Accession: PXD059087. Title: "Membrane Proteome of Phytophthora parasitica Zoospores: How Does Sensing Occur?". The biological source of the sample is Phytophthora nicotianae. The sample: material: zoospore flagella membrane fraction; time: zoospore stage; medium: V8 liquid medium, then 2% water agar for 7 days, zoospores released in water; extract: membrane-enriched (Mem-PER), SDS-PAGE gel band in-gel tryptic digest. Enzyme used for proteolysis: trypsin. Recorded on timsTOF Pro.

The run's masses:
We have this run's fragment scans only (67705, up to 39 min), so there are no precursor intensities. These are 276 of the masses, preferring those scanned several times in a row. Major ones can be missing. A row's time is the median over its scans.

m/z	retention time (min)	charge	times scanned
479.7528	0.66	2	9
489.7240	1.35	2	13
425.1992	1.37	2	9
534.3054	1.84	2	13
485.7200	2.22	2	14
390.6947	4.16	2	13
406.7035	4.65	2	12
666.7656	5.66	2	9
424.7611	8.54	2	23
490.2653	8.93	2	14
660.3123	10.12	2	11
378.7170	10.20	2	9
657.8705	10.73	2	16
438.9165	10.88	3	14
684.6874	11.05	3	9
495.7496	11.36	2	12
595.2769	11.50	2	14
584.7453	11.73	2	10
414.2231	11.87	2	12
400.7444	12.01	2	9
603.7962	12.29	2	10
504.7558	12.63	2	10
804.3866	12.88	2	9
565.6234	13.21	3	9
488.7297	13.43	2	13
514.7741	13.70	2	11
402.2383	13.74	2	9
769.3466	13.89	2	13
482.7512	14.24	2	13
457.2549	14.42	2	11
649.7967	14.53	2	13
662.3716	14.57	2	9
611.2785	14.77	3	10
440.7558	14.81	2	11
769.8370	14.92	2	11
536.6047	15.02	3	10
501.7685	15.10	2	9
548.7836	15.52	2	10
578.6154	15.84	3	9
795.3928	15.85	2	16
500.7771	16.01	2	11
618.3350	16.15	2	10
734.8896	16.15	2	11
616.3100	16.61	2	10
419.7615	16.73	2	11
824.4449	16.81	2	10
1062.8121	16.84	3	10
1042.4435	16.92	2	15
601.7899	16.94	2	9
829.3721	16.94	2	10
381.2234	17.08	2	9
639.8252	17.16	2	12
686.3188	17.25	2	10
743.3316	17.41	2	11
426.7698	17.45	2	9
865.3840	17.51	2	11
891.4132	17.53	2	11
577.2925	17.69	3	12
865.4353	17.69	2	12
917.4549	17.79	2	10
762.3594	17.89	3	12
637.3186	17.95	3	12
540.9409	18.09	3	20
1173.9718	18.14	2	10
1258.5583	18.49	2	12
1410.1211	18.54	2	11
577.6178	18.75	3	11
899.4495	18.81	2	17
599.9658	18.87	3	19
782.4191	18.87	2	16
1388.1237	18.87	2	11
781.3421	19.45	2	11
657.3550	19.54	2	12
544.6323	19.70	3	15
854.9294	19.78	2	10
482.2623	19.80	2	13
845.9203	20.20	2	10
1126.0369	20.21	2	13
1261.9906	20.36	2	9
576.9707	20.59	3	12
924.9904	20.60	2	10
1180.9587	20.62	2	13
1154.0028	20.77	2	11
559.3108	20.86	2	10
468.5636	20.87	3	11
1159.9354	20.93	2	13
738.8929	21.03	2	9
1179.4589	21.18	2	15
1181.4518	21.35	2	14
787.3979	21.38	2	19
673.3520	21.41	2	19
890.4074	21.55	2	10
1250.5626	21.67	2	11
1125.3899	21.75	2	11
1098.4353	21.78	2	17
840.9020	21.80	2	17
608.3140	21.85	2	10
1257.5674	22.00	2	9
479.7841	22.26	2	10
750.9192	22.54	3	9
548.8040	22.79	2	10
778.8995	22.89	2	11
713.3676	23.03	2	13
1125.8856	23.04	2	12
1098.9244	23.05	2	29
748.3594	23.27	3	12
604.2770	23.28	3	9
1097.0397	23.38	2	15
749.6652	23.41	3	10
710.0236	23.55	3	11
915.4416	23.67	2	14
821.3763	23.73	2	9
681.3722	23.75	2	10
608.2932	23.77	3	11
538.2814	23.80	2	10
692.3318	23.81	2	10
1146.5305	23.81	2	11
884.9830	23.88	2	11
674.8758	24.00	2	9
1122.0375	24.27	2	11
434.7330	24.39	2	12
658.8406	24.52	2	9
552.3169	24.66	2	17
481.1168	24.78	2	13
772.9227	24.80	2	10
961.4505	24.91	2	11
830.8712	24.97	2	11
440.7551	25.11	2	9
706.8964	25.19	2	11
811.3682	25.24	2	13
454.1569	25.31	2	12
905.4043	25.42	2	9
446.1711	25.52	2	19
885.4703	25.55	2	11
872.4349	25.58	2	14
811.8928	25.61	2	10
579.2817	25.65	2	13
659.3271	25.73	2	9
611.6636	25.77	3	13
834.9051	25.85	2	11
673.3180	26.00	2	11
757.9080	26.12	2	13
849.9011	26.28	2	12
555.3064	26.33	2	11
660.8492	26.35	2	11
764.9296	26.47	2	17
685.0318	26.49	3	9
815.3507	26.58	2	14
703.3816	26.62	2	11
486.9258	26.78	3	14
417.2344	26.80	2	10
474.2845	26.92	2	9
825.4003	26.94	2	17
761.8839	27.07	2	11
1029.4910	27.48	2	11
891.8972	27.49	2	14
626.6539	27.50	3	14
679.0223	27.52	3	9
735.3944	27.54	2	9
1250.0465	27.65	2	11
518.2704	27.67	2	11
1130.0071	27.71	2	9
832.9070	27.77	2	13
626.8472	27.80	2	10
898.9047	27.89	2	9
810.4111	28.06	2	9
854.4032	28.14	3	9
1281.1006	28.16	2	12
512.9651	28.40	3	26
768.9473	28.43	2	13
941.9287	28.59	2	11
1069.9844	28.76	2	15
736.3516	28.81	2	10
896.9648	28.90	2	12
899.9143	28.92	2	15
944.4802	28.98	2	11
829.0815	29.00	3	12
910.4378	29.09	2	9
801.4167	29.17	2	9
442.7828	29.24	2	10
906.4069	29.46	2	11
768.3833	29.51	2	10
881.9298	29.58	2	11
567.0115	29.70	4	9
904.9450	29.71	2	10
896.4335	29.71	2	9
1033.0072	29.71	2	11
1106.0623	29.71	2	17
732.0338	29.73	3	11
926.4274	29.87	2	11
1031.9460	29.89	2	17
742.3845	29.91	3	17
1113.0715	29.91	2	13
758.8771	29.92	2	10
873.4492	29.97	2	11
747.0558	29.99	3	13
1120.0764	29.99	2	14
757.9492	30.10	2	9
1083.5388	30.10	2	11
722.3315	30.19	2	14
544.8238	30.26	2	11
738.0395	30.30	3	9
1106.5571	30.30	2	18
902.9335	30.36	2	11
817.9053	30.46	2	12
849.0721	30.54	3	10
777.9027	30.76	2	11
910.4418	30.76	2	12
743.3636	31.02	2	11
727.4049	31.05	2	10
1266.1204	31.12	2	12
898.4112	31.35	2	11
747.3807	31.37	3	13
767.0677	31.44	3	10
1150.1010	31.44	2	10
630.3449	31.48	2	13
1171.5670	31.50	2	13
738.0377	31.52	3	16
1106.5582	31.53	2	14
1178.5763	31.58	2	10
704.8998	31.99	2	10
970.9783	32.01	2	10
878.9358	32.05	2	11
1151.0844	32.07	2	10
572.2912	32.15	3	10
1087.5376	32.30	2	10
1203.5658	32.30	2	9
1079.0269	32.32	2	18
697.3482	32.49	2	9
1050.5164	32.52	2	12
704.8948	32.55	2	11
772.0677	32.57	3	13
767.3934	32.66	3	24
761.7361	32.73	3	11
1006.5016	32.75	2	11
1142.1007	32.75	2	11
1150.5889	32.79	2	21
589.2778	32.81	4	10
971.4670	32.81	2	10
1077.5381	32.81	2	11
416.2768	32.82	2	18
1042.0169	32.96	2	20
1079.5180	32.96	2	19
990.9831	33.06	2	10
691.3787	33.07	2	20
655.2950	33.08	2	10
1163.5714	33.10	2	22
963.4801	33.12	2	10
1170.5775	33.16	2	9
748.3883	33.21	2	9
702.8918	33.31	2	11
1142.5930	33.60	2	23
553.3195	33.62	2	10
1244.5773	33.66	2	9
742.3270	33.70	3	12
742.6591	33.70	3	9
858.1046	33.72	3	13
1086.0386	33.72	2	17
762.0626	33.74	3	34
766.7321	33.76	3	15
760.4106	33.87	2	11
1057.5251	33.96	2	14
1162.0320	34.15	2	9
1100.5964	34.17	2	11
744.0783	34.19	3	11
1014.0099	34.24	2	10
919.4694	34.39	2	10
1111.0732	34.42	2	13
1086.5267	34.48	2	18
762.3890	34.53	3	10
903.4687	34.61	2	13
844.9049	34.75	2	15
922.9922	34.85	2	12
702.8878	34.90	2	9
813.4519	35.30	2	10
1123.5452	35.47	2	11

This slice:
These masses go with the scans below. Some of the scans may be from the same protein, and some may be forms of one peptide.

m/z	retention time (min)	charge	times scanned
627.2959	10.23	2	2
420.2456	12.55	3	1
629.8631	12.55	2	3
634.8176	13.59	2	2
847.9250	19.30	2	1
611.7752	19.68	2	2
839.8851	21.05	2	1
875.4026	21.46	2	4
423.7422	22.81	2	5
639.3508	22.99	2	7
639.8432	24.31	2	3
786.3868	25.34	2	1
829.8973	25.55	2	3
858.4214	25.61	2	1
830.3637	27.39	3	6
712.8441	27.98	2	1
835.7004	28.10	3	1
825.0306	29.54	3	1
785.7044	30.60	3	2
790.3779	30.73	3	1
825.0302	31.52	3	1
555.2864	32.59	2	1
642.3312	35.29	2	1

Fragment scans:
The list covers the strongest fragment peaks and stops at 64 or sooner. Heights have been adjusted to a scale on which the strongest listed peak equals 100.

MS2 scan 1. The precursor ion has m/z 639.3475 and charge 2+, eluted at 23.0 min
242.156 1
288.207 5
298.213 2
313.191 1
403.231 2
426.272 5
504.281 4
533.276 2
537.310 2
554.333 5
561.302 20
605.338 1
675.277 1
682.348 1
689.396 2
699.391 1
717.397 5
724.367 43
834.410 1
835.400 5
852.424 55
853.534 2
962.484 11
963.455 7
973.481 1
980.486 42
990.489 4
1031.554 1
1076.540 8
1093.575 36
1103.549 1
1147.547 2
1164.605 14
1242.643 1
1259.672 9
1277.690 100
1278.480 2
Best hit: IALQQYGTDIR
Conf.: 0.99
Other contenders: -
Source protein: Proactivator polypeptide (AM587_10016984, A0A0W8C800)
Fragment matches: 288.207 y2+; 298.213 b3+; 313.191 int. ALQ; 403.231 y3+; 426.272 b4+; 504.281 y4+; 533.276 int. LQQY; 537.310 b5-NH3+; 554.333 b5+; 561.302 y5+; 699.391 b6-H2O+; 717.397 b6+; 724.367 y6+; 834.410 y7-H2O+; 835.400 y7-NH3+; 852.424 y7+; 962.484 y8-H2O+; 963.455 y8-NH3+; 980.486 y8+; 990.489 b9+; 1076.540 y9-NH3+; 1093.575 y9+; 1164.605 y10+; 1277.690 prec+

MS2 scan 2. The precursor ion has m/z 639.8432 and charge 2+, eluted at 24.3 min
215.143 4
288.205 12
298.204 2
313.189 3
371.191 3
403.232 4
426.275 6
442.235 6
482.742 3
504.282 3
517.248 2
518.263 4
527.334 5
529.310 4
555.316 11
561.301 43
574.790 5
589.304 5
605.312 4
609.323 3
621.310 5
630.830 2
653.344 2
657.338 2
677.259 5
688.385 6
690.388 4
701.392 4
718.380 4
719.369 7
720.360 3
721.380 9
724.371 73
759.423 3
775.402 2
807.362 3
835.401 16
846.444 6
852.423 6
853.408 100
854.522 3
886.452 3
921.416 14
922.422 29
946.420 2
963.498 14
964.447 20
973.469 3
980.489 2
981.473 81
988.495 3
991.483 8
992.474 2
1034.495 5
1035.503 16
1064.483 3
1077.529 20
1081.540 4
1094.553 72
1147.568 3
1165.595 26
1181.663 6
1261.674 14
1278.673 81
Against scan 1, this peptide measures about 0.99 Da heavier. The peaks in common include that scan's b4+, y2+, y3+, y4+, y5+ and y6+. Shifted by that mass: scan 1's b5+ to 555.316, b6+ to 718.380, b9+ to 991.483, y7+ to 853.408, y8+ to 981.473.
Best hit: IALQQ(deam)YGTDIR
Conf.: 0.99
Other contenders: -
Source protein: Proactivator polypeptide (AM587_10016984, A0A0W8C800)
Fragment matches: 288.205 y2+; 313.189 int. ALQ; 403.232 y3+; 426.275 b4+; 442.235 int. ALQQ(deam); 504.282 y4+; 555.316 b5+; 561.301 y5+; 574.790 y10-NH3++; 630.830 prec-H2O++; 690.388 a6+; 718.380 b6+; 724.371 y6+; 775.402 b7+; 835.401 y7-H2O+; 853.408 y7+; 964.447 y8-NH3+; 973.469 b9-H2O+; 981.473 y8+; 991.483 b9+; 1077.529 y9-NH3+; 1094.553 y9+; 1147.568 y10-H2O+; 1165.595 y10+; 1278.673 prec+

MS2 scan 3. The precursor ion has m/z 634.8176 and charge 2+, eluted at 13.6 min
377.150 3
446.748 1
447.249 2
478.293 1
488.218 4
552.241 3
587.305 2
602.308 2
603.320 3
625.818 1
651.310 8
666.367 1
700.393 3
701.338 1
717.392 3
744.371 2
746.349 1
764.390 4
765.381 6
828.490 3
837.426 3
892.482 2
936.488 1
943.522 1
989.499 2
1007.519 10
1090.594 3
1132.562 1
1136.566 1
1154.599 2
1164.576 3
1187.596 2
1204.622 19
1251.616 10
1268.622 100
Best hit: NFDKIVEM(ox)EK
Conf.: 0.99
Other contenders: -
Source protein: Proactivator polypeptide (AM587_10016984, A0A0W8C800)
Fragment matches: 377.150 b3+; 446.748 y7++; 488.218 b4-NH3+; 552.241 y4+; 625.818 prec-H2O++; 651.310 y5+; 700.393 y6-CH4SO+; 717.392 b6+; 764.390 y6+; 828.490 y7-CH4SO+; 892.482 y7+; 943.522 y8-CH4SO+; 989.499 y8-H2O+; 1007.519 y8+; 1090.594 y9-CH4SO+; 1136.566 y9-H2O+; 1154.599 y9+

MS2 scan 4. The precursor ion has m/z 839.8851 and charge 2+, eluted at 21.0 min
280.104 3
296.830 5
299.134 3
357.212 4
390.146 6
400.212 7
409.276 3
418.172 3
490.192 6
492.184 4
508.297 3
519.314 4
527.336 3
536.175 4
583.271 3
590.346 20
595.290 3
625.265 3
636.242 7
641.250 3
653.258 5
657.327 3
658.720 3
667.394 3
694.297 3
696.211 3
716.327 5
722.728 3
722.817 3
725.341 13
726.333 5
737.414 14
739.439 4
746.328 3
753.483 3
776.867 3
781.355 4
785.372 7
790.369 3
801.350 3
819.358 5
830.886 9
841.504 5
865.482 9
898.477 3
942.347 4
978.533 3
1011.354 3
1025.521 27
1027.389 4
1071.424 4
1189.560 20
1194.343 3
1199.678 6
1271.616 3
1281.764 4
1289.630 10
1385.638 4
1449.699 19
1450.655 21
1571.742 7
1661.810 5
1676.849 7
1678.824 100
Best hit: TQC(cam)TYC(cam)QFATTVAK
Conf.: 0.99
Other contenders: -
Source protein: Proactivator polypeptide (AM587_10016984, A0A0W8C800)
Fragment matches: 390.146 b3+; 519.314 y5+; 590.346 y6+; 636.242 b5-H2O+; 716.327 y12-H2O++; 725.341 y12++; 737.414 y7+; 830.886 prec-H2O++; 865.482 y8+; 942.347 b7+; 1025.521 y9+; 1271.616 y11-H2O+; 1289.630 y11+

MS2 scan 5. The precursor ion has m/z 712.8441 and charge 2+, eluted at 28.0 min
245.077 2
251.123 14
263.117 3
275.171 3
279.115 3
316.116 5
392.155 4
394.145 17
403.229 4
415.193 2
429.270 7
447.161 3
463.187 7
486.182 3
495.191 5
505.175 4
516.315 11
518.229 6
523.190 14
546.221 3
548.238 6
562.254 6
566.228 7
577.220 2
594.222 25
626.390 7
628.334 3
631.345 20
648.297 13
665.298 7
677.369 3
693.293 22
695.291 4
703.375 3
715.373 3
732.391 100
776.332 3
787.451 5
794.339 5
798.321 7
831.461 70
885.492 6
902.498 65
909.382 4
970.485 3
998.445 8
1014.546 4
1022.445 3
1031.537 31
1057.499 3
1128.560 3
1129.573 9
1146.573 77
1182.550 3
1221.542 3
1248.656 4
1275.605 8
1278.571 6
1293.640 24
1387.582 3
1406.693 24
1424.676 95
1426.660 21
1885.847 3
Best hit: MFDEAVTDLQAGK
Conf.: 0.99
Other contenders: -
Source protein: Proactivator polypeptide (AM587_10016984, A0A0W8C800)
Fragment matches: 245.077 int. DE; 251.123 a2+; 275.171 y3+; 279.115 b2+; 316.116 int. DEA; 394.145 b3+; 403.229 y4+; 463.187 int. FDEA; 495.191 a4+; 505.175 b4-H2O+; 516.315 y5+; 523.190 b4+; 566.228 a5+; 594.222 b5+; 631.345 y6+; 665.298 a6+; 693.293 b6+; 715.373 y7-NH3+; 732.391 y7+; 776.332 b7-H2O+; 794.339 b7+; 831.461 y8+; 902.498 y9+; 909.382 b8+; 1022.445 b9+; 1031.537 y10+; 1128.560 y11-H2O+; 1146.573 y11+; 1221.542 b11+; 1275.605 y12-H2O+; 1278.571 b12+; 1293.640 y12+; 1424.676 prec+

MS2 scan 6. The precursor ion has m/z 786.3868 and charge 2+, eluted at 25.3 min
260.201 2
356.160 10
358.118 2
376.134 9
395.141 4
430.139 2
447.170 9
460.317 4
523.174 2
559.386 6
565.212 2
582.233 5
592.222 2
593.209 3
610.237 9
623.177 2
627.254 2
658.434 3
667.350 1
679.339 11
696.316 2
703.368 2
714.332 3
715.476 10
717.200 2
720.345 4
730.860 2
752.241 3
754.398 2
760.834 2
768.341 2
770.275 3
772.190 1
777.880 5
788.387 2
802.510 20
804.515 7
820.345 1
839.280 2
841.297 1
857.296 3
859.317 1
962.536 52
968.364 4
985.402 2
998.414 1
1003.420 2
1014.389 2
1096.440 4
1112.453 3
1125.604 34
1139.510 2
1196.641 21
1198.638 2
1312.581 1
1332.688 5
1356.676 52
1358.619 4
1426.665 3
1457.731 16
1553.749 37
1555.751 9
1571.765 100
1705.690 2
Best hit: NTC(cam)AYC(cam)SGVVTVLK
Conf.: 0.99
Other contenders: -
Source protein: Proactivator polypeptide (AM587_10016984, A0A0W8C800)
Fragment matches: 260.201 y2+; 358.118 b3-H2O+; 376.134 b3+; 395.141 int. C(cam)AY; 430.139 b4-NH3+; 447.170 b4+; 460.317 y4+; 559.386 y5+; 592.222 b5-H2O+; 593.209 b5-NH3+; 610.237 b5+; 715.476 y7+; 752.241 b6-H2O+; 770.275 b6+; 777.880 prec-NH3++; 802.510 y8+; 839.280 b7-H2O+; 857.296 b7+; 962.536 y9+; 1112.453 b10+; 1125.604 y10+; 1196.641 y11+; 1312.581 b12+; 1356.676 y12+; 1457.731 y13+; 1571.765 prec+

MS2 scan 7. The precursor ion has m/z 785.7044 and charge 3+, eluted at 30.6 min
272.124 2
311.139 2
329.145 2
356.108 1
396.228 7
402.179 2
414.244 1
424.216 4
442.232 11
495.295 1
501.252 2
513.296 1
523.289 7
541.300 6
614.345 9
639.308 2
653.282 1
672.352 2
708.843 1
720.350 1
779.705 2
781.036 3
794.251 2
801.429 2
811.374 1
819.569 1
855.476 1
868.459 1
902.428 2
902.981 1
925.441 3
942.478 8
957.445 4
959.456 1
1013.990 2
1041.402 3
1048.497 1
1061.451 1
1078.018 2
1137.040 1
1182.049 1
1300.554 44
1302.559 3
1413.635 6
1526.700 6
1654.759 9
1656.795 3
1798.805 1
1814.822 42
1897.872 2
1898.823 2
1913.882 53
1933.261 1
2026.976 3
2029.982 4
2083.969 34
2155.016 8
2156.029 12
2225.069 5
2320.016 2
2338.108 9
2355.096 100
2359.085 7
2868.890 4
Best hit: EAAGIVC(cam)QLLPADDTC(cam)HEDLK
Conf.: 0.90
Other contenders: -
Source protein: Proactivator polypeptide (AM587_10016984, A0A0W8C800)
Fragment matches: 272.124 b3+; 311.139 b4-H2O+; 329.145 b4+; 424.216 b5-H2O+; 442.232 b5+; 501.252 int. IVC(cam)Q; 523.289 b6-H2O+; 541.300 b6+; 779.705 prec-H2O+++; 811.374 b8-H2O+; 925.441 b9-NH3+; 942.478 b9+; 957.445 y16++; 1013.990 y17++; 1078.018 y19++; 1300.554 y11+; 1413.635 y12+; 1526.700 y13+; 1654.759 y14+; 1814.822 y15+; 1913.882 y16+; 2026.976 y17+; 2083.969 y18+; 2155.016 y19+; 2156.029 y19+ iso1; 2355.096 prec+

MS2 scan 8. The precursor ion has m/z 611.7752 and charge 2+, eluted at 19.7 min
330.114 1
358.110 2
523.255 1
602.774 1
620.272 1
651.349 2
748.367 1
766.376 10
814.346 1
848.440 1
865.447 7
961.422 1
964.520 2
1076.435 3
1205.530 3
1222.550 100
Best hit: C(pyrocam)DVVDKNFDK
Conf.: 0.75
Other contenders: something unlisted (prob. 0.25)
Source protein: Proactivator polypeptide (AM587_10016984, A0A0W8C800), if the peptide is right
Fragment matches: 330.114 a3+; 358.110 b3+; 523.255 y4+; 602.774 prec-H2O++; 651.349 y5+; 748.367 y6-H2O+; 766.376 y6+; 814.346 b7+; 865.447 y7+; 961.422 b8+; 964.520 y8+; 1076.435 b9+; 1222.550 prec+

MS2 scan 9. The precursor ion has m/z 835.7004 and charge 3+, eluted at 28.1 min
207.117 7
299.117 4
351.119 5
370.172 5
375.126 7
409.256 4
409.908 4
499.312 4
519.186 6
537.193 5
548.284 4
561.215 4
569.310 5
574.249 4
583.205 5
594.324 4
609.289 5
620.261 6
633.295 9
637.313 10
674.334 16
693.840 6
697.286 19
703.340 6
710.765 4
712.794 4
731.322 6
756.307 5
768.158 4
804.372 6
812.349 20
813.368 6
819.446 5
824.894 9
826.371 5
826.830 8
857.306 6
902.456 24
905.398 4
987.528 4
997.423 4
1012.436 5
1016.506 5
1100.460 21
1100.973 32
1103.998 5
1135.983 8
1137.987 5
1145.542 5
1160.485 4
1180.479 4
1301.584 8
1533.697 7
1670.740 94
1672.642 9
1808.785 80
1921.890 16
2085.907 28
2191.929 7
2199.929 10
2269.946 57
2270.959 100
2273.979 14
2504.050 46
Best hit: AYADM(diox)IC(cam)DM(ox)LGAENPC(cam)HVYVK
Conf.: 0.85
Other contenders: something unlisted (prob. 0.15)
Source protein: Proactivator polypeptide (AM587_10016984, A0A0W8C800)
Fragment matches: 637.313 y11++; 693.840 y12++; 697.286 b6+; 857.306 b7+; 902.456 y7+; 1016.506 y8+; 1100.460 y18++; 1135.983 y19++; 1145.542 y9+; 1533.697 y13+; 1808.785 y15+; 1921.890 y16+; 2199.929 y18+; 2270.959 y19+

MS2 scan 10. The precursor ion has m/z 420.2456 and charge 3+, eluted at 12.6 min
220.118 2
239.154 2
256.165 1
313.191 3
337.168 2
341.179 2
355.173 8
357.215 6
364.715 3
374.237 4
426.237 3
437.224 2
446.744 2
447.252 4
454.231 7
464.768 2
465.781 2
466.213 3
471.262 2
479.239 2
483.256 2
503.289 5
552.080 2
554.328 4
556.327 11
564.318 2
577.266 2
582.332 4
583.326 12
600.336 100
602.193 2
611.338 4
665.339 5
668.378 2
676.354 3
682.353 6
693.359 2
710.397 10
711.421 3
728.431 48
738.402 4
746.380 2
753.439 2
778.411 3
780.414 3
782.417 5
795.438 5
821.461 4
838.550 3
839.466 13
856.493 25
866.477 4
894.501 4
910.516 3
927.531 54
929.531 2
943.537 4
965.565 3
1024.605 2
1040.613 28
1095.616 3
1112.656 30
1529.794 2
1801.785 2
Best hit: FALAQKPEQVK
Conf.: 0.99
Other contenders: -
Source protein: Proactivator polypeptide (AM587_10016984, A0A0W8C800)
Fragment matches: 256.165 int. ALA; 357.215 y3-NH3+; 364.715 y6++; 374.237 y3+; 454.231 int. PEQV; 483.256 int. QKPE; 503.289 y4+; 556.327 y10++; 582.332 y5-H2O+; 600.336 y5+; 728.431 y6+; 839.466 y7-NH3+; 856.493 y7+; 910.516 y8-NH3+; 927.531 y8+; 1040.613 y9+

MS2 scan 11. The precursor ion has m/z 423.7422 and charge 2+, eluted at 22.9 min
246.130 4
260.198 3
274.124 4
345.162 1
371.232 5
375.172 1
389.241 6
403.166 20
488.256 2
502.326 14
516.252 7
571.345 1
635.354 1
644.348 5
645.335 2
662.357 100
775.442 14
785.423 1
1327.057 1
Best hit: AIC(cam)LELK
Conf.: 0.99
Other contenders: -
Source protein: Proactivator polypeptide (AM587_10016984, A0A0W8C800)
Fragment matches: 246.130 int. IC(cam)-CO; 260.198 y2+; 274.124 int. IC(cam); 345.162 b3+; 371.232 y3-H2O+; 389.241 y3+; 403.166 int. C(cam)LE; 502.326 y4+; 516.252 int. IC(cam)LE; 644.348 y5-H2O+; 645.335 y5-NH3+; 662.357 y5+; 775.442 y6+

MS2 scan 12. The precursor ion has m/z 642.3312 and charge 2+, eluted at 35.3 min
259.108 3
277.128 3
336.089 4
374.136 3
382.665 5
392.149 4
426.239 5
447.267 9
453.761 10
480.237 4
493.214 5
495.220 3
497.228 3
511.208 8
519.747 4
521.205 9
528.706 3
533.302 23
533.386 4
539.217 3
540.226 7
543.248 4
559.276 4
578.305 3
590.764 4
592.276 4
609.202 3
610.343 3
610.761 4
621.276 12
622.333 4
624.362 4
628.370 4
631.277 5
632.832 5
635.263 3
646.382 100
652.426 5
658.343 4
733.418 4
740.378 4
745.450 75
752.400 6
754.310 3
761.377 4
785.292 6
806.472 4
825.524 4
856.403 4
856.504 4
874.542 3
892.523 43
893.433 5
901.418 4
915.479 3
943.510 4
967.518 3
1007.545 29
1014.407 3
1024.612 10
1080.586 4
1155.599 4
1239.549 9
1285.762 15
Best hit: Q(deam)FDFVIDGITK
Conf.: 0.95
Other contenders: -
Source protein: Proactivator polypeptide (AM587_10016984, A0A0W8C800)
Fragment matches: 259.108 b2-H2O+; 374.136 b3-H2O+; 392.149 b3+; 521.205 b4-H2O+; 533.302 y5+; 539.217 b4+; 628.370 y6-H2O+; 646.382 y6+; 745.450 y7+; 892.523 y8+; 1007.545 y9+

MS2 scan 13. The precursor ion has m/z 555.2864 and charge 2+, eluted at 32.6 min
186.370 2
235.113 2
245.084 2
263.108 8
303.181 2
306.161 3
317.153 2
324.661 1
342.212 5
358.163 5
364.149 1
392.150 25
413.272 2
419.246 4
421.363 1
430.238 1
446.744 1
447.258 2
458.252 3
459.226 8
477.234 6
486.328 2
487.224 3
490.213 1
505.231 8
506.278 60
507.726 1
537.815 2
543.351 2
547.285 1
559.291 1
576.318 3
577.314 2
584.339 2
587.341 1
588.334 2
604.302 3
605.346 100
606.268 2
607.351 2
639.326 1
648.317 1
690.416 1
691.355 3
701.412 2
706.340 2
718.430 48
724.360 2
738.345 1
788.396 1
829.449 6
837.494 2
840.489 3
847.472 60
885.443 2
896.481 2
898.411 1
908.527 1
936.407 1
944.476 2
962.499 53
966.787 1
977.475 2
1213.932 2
Best hit: FDELVSLMR
Conf.: 0.99
Other contenders: -
Source protein: Proactivator polypeptide (AM587_10016984, A0A0W8C800)
Fragment matches: 303.181 y5++; 306.161 y2+; 358.163 int. DEL; 364.149 a3+; 392.150 b3+; 419.246 y3+; 477.234 a4+; 487.224 b4-H2O+; 505.231 b4+; 506.278 y4+; 587.341 y5-H2O+; 604.302 b5+; 605.346 y5+; 701.412 y6-NH3+; 718.430 y6+; 847.472 y7+; 962.499 y8+

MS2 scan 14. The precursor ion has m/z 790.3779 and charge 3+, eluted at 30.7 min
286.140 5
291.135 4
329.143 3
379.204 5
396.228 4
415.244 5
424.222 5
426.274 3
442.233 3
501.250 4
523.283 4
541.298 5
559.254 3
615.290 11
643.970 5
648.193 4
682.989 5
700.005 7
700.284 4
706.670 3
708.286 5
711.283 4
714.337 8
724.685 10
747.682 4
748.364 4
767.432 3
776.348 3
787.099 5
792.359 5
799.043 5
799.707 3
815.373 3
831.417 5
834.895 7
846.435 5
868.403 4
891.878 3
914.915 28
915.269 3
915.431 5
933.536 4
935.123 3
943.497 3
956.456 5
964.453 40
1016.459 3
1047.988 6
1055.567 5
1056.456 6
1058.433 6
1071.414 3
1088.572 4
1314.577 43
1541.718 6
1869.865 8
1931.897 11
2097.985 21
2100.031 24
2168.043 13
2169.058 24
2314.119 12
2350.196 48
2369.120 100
Best hit: EAAGIVC(cam)QLLPADDTC(cam)HE(me)DLK
Conf.: 0.20
Other contenders: EAAGIVC(cam)QLLPADDTC(cam)HED(me)LK (prob. 0.15); something unlisted (prob. 0.65)
The peaks do not settle the modification site.
Source protein: Proactivator polypeptide (AM587_10016984, A0A0W8C800), if the peptide is right
Fragment matches (top candidate): 329.143 b4+; 424.222 b5-H2O+; 442.233 b5+; 501.250 y4-NH3+; 523.283 b6-H2O+; 541.298 b6+; 700.005 y18+++; 714.337 y12++; 815.373 y6+; 834.895 y14++; 914.915 y15++; 964.453 y16++; 1055.567 b10+; 1314.577 y11+; 2097.985 y18+; 2169.058 y19+; 2369.120 prec+

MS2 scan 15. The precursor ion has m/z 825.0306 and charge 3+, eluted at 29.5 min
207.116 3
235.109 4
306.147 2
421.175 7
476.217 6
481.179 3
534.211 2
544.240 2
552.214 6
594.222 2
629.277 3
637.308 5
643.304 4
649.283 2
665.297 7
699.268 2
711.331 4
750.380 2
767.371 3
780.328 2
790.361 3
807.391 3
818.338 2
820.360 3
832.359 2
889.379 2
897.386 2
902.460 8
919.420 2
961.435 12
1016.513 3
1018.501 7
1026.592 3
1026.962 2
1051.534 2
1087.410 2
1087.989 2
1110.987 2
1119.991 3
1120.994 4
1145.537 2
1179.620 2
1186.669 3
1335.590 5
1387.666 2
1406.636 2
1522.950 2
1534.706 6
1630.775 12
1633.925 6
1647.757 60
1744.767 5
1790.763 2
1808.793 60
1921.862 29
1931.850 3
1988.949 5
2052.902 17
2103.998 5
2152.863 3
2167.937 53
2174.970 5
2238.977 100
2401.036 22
Compared with scan 9, the neutral mass is about 32.01 Da lighter. The peaks in common include that scan's y7+, y8+, y9+, y11++, y15+ and y16+. Moved by the same mass, divided by the ion's charge: scan 9's y18+ to 2167.937, y19+ to 2238.977, y19++ to 1119.991.
Best hit: AYADMIC(cam)DM(ox)LGAENPC(cam)HVYVK
Conf.: 0.99
Other contenders: -
Source protein: Proactivator polypeptide (AM587_10016984, A0A0W8C800)
Fragment matches: 207.116 a2+; 235.109 b2+; 306.147 b3+; 421.175 b4+; 481.179 int. YADM; 534.211 b5-H2O+; 552.214 b5+; 637.308 y11++; 665.297 b6+; 767.371 y13++; 902.460 y7+; 961.435 y16++; 1016.513 y8+; 1026.962 y17++; 1087.410 b9+; 1087.989 y19-CH4SO++; 1110.987 y19-H2O++; 1119.991 y19++; 1145.537 y9+; 1790.763 y15-H2O+; 1808.793 y15+; 1921.862 y16+; 2052.902 y17+; 2167.937 y18+; 2174.970 y19-CH4SO+; 2238.977 y19+

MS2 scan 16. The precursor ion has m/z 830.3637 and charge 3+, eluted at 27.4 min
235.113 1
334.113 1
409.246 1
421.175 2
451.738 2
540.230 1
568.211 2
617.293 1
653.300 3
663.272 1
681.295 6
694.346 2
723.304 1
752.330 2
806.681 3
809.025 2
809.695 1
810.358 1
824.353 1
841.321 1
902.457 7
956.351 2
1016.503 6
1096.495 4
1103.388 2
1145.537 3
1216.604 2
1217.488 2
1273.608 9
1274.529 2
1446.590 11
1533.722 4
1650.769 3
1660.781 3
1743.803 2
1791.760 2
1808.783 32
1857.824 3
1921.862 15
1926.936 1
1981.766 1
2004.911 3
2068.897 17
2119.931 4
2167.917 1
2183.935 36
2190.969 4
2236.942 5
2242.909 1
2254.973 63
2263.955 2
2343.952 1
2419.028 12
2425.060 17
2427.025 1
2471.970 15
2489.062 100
Relative to scan 15, the neutral mass is about 16.00 Da heavier. The peaks in common include that scan's b4+, y7+, y8+, y9+, y15+ and y16+. Shifted by that mass: that scan's b5+ to 568.211, b6+ to 681.295, b9+ to 1103.388, y17+ to 2068.897, y18+ to 2183.935.
Best hit: AYADM(ox)IC(cam)DM(ox)LGAENPC(cam)HVYVK
Conf.: 0.99
Other contenders: -
Source protein: Proactivator polypeptide (AM587_10016984, A0A0W8C800)
Fragment matches: 409.246 y3+; 421.175 b4+; 451.738 y7++; 568.211 b5+; 617.293 b6-CH4SO+; 653.300 a6+; 681.295 b6+; 752.330 y19+++; 806.681 y20+++; 809.025 prec-CH4SO+++; 824.353 prec-H2O+++; 841.321 b7+; 902.457 y7+; 956.351 b8+; 1016.503 y8+; 1103.388 b9+; 1145.537 y9+; 1273.608 y11+; 1533.722 y13+; 1791.760 y15-NH3+; 1808.783 y15+; 1921.862 y16+; 1981.766 b17+; 2004.911 y17-CH4SO+; 2068.897 y17+; 2119.931 y18-CH4SO+; 2183.935 y18+; 2190.969 y19-CH4SO+; 2236.942 y19-H2O+; 2254.973 y19+; 2489.062 prec+

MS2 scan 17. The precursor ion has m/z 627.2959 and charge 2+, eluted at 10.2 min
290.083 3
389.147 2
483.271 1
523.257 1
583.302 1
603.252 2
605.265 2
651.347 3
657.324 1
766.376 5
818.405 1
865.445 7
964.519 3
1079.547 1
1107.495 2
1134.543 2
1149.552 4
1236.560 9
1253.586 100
Best hit: C(pam)DVVDKNFDK
Conf.: 0.90
Other contenders: -
Source protein: Proactivator polypeptide (AM587_10016984, A0A0W8C800)
Fragment matches: 290.083 b2+; 389.147 b3+; 523.257 y4+; 603.252 b5+; 651.347 y5+; 766.376 y6+; 865.445 y7+; 964.519 y8+; 1079.547 y9+; 1107.495 b9+; 1253.586 prec+

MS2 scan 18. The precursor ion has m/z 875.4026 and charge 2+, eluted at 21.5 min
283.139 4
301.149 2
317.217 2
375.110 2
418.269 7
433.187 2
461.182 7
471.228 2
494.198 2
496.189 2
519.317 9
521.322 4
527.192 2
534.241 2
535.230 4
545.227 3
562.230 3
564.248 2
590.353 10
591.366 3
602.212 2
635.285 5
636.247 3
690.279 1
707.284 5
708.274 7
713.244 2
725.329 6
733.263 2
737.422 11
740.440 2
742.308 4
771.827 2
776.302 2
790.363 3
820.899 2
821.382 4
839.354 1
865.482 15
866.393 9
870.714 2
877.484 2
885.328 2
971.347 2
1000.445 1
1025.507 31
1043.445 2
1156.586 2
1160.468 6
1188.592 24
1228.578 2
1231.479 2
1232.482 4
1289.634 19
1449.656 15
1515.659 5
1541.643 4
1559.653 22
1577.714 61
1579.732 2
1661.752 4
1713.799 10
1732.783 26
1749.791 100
Compared with scan 4, this peptide measures about 71.04 Da heavier. Shared peaks include scan 4's y5+, y6+, y7+, y8+, y9+, y11+ and y12++. Moved by the same mass: that scan's b3+ to 461.182 (b4+ here).
Best hit: ATQC(cam)TYC(cam)QFATTVAK
Conf.: 0.99
Other contenders: -
Source protein: Proactivator polypeptide (AM587_10016984, A0A0W8C800)
Fragment matches: 283.139 b3-H2O+; 301.149 b3+; 317.217 y3+; 418.269 y4+; 433.187 a4+; 461.182 b4+; 519.317 y5+; 562.230 b5+; 590.353 y6+; 707.284 b6-H2O+; 708.274 b6-NH3+; 725.329 y12++; 737.422 y7+; 865.482 y8+; 866.393 prec-H2O++; 885.328 b7+; 1025.507 y9+; 1160.468 b9+; 1188.592 y10+; 1231.479 b10+; 1289.634 y11+; 1449.656 y12+; 1577.714 y13+; 1661.752 y14-NH3+; 1749.791 prec+

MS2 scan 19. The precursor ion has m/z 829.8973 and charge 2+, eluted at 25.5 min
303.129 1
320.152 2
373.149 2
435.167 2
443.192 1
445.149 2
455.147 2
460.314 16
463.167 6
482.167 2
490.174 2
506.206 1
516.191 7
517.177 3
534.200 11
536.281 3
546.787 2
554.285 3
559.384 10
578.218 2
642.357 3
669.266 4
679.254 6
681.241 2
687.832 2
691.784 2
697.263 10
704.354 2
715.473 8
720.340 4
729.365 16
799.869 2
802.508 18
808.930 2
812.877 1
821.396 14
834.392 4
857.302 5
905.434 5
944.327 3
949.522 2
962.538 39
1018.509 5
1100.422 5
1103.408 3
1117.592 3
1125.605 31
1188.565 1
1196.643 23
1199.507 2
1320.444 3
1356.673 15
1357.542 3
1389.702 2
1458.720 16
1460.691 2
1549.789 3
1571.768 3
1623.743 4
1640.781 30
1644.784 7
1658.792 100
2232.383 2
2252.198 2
Against scan 6, the neutral mass is about 87.02 Da heavier. Shared peaks include scan 6's y4+, y5+, y7+, y8+, y9+, y10+, y11+ and y12+. Moved by the same mass: that scan's b3+ to 463.167 (b4+ here), b4+ to 534.200 (b5+ here), b5+ to 697.263 (b6+ here), b6+ to 857.302 (b7+ here), b7+ to 944.327 (b8+ here).
Best hit: SNTC(cam)AYC(cam)SGVVTVLK
Conf.: 0.99
Other contenders: -
Source protein: Proactivator polypeptide (AM587_10016984, A0A0W8C800)
Fragment matches: 303.129 b3+; 435.167 a4+; 445.149 b4-H2O+; 460.314 y4+; 463.167 b4+; 506.206 a5+; 516.191 b5-H2O+; 517.177 b5-NH3+; 534.200 b5+; 559.384 y5+; 669.266 a6+; 679.254 b6-H2O+; 697.263 b6+; 715.473 y7+; 729.365 y13++; 802.508 y8+; 821.396 prec-NH3++; 857.302 b7+; 944.327 b8+; 962.538 y9+; 1100.422 b10+; 1125.605 y10+; 1196.643 y11+; 1356.673 y12+; 1571.768 y14+; 1658.792 prec+

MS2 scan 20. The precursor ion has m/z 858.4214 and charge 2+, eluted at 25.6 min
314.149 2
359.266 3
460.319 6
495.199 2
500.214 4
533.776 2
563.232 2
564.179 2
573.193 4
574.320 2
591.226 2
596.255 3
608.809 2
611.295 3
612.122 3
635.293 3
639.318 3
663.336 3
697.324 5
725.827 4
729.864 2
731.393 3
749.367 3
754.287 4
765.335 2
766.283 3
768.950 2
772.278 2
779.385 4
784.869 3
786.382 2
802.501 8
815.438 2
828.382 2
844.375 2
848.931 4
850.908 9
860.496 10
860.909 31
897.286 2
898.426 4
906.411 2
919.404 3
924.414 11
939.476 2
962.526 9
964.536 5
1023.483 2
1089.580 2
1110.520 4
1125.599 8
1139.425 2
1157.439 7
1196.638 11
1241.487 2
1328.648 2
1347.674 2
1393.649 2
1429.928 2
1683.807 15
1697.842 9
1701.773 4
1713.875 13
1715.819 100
Against scan 19, this peptide measures about 57.05 Da heavier. Shared peaks include scan 19's y4+, y8+, y9+, y10+ and y11+.
Best hit: GSNTC(cam)AYC(cam)SGVVTVLK
Conf.: 0.90
Other contenders: -
Source protein: Proactivator polypeptide (AM587_10016984, A0A0W8C800)
Fragment matches: 359.266 y3+; 460.319 y4+; 591.226 b6+; 754.287 b7+; 786.382 y14++; 802.501 y8+; 897.286 b8-NH3+; 962.526 y9+; 1125.599 y10+; 1139.425 b11-H2O+; 1157.439 b11+; 1196.638 y11+; 1715.819 prec+

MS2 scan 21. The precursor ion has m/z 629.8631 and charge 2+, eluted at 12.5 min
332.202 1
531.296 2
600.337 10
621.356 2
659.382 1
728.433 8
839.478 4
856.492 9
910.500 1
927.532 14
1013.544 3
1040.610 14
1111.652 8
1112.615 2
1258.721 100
Same neutral mass as scan 10, in a different charge state and at about the same time. The peaks in common include that scan's y5+, y6+, y7+, y8+ and y9+.
Best hit: FALAQKPEQVK
Conf.: 0.99
Other contenders: -
Source protein: Proactivator polypeptide (AM587_10016984, A0A0W8C800)
Fragment matches: 332.202 b3+; 531.296 b5+; 600.337 y5+; 621.356 prec-NH3++; 728.433 y6+; 856.492 y7+; 910.500 y8-NH3+; 927.532 y8+; 1013.544 b9+; 1040.610 y9+; 1111.652 y10+; 1112.615 b10+; 1258.721 prec+

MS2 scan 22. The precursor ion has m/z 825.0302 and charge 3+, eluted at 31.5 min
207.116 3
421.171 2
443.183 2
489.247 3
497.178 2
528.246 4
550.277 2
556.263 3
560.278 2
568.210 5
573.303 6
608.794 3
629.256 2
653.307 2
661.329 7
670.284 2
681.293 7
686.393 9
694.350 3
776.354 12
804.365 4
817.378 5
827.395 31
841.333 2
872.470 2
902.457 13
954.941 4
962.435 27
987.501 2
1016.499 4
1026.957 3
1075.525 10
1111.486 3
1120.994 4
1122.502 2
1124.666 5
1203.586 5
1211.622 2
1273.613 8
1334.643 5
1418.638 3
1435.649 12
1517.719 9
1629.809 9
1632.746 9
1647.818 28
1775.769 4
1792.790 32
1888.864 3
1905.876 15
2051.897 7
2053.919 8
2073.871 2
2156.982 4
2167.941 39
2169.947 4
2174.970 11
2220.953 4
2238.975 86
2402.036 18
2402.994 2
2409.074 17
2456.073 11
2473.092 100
The same precursor as scan 15, but 2 min later. A modification may sit on another residue here, which would move the fragments between the two sites. Recurring here: that scan's b4+, y7+, y8+, y17++, y18+ and y19+.
Best hit: AYADM(ox)IC(cam)DMLGAENPC(cam)HVYVK
Conf.: 0.99
Other contenders: -
Source protein: Proactivator polypeptide (AM587_10016984, A0A0W8C800)
Fragment matches: 207.116 a2+; 421.171 b4+; 568.210 b5+; 608.794 y10++; 681.293 b6+; 841.333 b7+; 902.457 y7+; 1016.499 y8+; 1026.957 y17++; 1111.486 y19-NH3++; 1273.613 y11+; 1517.719 y13+; 1632.746 y14+; 1775.769 y15-NH3+; 1792.790 y15+; 1888.864 y16-NH3+; 1905.876 y16+; 2167.941 y18+; 2174.970 y19-CH4SO+; 2220.953 y19-H2O+; 2238.975 y19+; 2402.036 y20+
Likely co-fragmented peptide: LVTMQIWDTAGQER, charge 2, m/z 824.42; its peaks: 560.278 y5+; 661.329 y6+; 686.393 b6+; 776.354 y7+; 872.470 b7+; 962.435 y8+; 987.501 b8+; 1075.525 y9+; 1203.586 y10+

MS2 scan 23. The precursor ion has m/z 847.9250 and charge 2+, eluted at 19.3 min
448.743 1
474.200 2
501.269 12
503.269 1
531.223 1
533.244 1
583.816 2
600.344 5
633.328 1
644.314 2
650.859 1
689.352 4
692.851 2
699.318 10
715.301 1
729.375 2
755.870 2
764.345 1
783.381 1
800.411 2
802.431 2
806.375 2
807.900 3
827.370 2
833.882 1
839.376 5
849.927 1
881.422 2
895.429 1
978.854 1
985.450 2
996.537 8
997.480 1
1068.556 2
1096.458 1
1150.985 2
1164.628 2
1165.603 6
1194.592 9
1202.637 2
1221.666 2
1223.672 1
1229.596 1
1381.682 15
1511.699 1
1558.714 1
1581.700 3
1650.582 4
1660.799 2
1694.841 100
Best hit: IAEC(cam)GPAPVAEVPEQK
Conf.: 0.99
Other contenders: -
Source protein: Proactivator polypeptide (AM587_10016984, A0A0W8C800)
Fragment matches: 474.200 b4+; 501.269 y4+; 531.223 b5+; 600.344 y5+; 699.318 b7+; 729.375 y6+; 755.870 y14++; 783.381 y7-NH3+; 800.411 y7+; 895.429 b9+; 996.537 y9+; 1164.628 y11+; 1194.592 b12+; 1221.666 y12+; 1381.682 y13+; 1694.841 prec+

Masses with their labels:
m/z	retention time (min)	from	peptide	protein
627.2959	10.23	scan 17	C(pam)DVVDKNFDK	Proactivator polypeptide (A0A0W8C800)
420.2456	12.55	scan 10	FALAQKPEQVK	Proactivator polypeptide (A0A0W8C800)
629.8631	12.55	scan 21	FALAQKPEQVK	Proactivator polypeptide (A0A0W8C800)
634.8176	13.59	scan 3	NFDKIVEM(ox)EK	Proactivator polypeptide (A0A0W8C800)
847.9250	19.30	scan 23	IAEC(cam)GPAPVAEVPEQK	Proactivator polypeptide (A0A0W8C800)
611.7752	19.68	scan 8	C(pyrocam)DVVDKNFDK (uncertain)	Proactivator polypeptide (A0A0W8C800), if the peptide is right
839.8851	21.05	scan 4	TQC(cam)TYC(cam)QFATTVAK	Proactivator polypeptide (A0A0W8C800)
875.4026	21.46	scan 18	ATQC(cam)TYC(cam)QFATTVAK	Proactivator polypeptide (A0A0W8C800)
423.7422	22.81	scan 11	AIC(cam)LELK	Proactivator polypeptide (A0A0W8C800)
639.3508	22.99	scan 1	IALQQYGTDIR	Proactivator polypeptide (A0A0W8C800)
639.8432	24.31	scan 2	IALQQ(deam)YGTDIR	Proactivator polypeptide (A0A0W8C800)
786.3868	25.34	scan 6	NTC(cam)AYC(cam)SGVVTVLK	Proactivator polypeptide (A0A0W8C800)
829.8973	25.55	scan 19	SNTC(cam)AYC(cam)SGVVTVLK	Proactivator polypeptide (A0A0W8C800)
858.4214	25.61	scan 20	GSNTC(cam)AYC(cam)SGVVTVLK	Proactivator polypeptide (A0A0W8C800)
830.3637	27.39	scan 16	AYADM(ox)IC(cam)DM(ox)LGAENPC(cam)HVYVK	Proactivator polypeptide (A0A0W8C800)
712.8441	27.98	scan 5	MFDEAVTDLQAGK	Proactivator polypeptide (A0A0W8C800)
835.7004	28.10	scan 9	AYADM(diox)IC(cam)DM(ox)LGAENPC(cam)HVYVK	Proactivator polypeptide (A0A0W8C800)
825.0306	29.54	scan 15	AYADMIC(cam)DM(ox)LGAENPC(cam)HVYVK	Proactivator polypeptide (A0A0W8C800)
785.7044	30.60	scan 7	EAAGIVC(cam)QLLPADDTC(cam)HEDLK	Proactivator polypeptide (A0A0W8C800)
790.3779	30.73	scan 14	EAAGIVC(cam)QLLPADDTC(cam)HE(me)DLK (only a guess)	Proactivator polypeptide (A0A0W8C800), if the peptide is right
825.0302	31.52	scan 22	AYADM(ox)IC(cam)DMLGAENPC(cam)HVYVK	Proactivator polypeptide (A0A0W8C800)
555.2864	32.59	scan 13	FDELVSLMR	Proactivator polypeptide (A0A0W8C800)
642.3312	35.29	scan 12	Q(deam)FDFVIDGITK	Proactivator polypeptide (A0A0W8C800)

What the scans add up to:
- Scans 1, 2, 3, 4, 5, 6, 7, 9, 10, 11, 12, 13, 15, 16, 17, 18, 19, 20, 21, 22 and 23: 16 peptides of Proactivator polypeptide (AM587_10016984, A0A0W8C800). These scans cover residues 577-592, 638-663, 667-698, 704-710, 842-868, 872-905, 1010-1025 and 1078-1086 of its 1134 residues. Scans 8 and 14 may belong here too.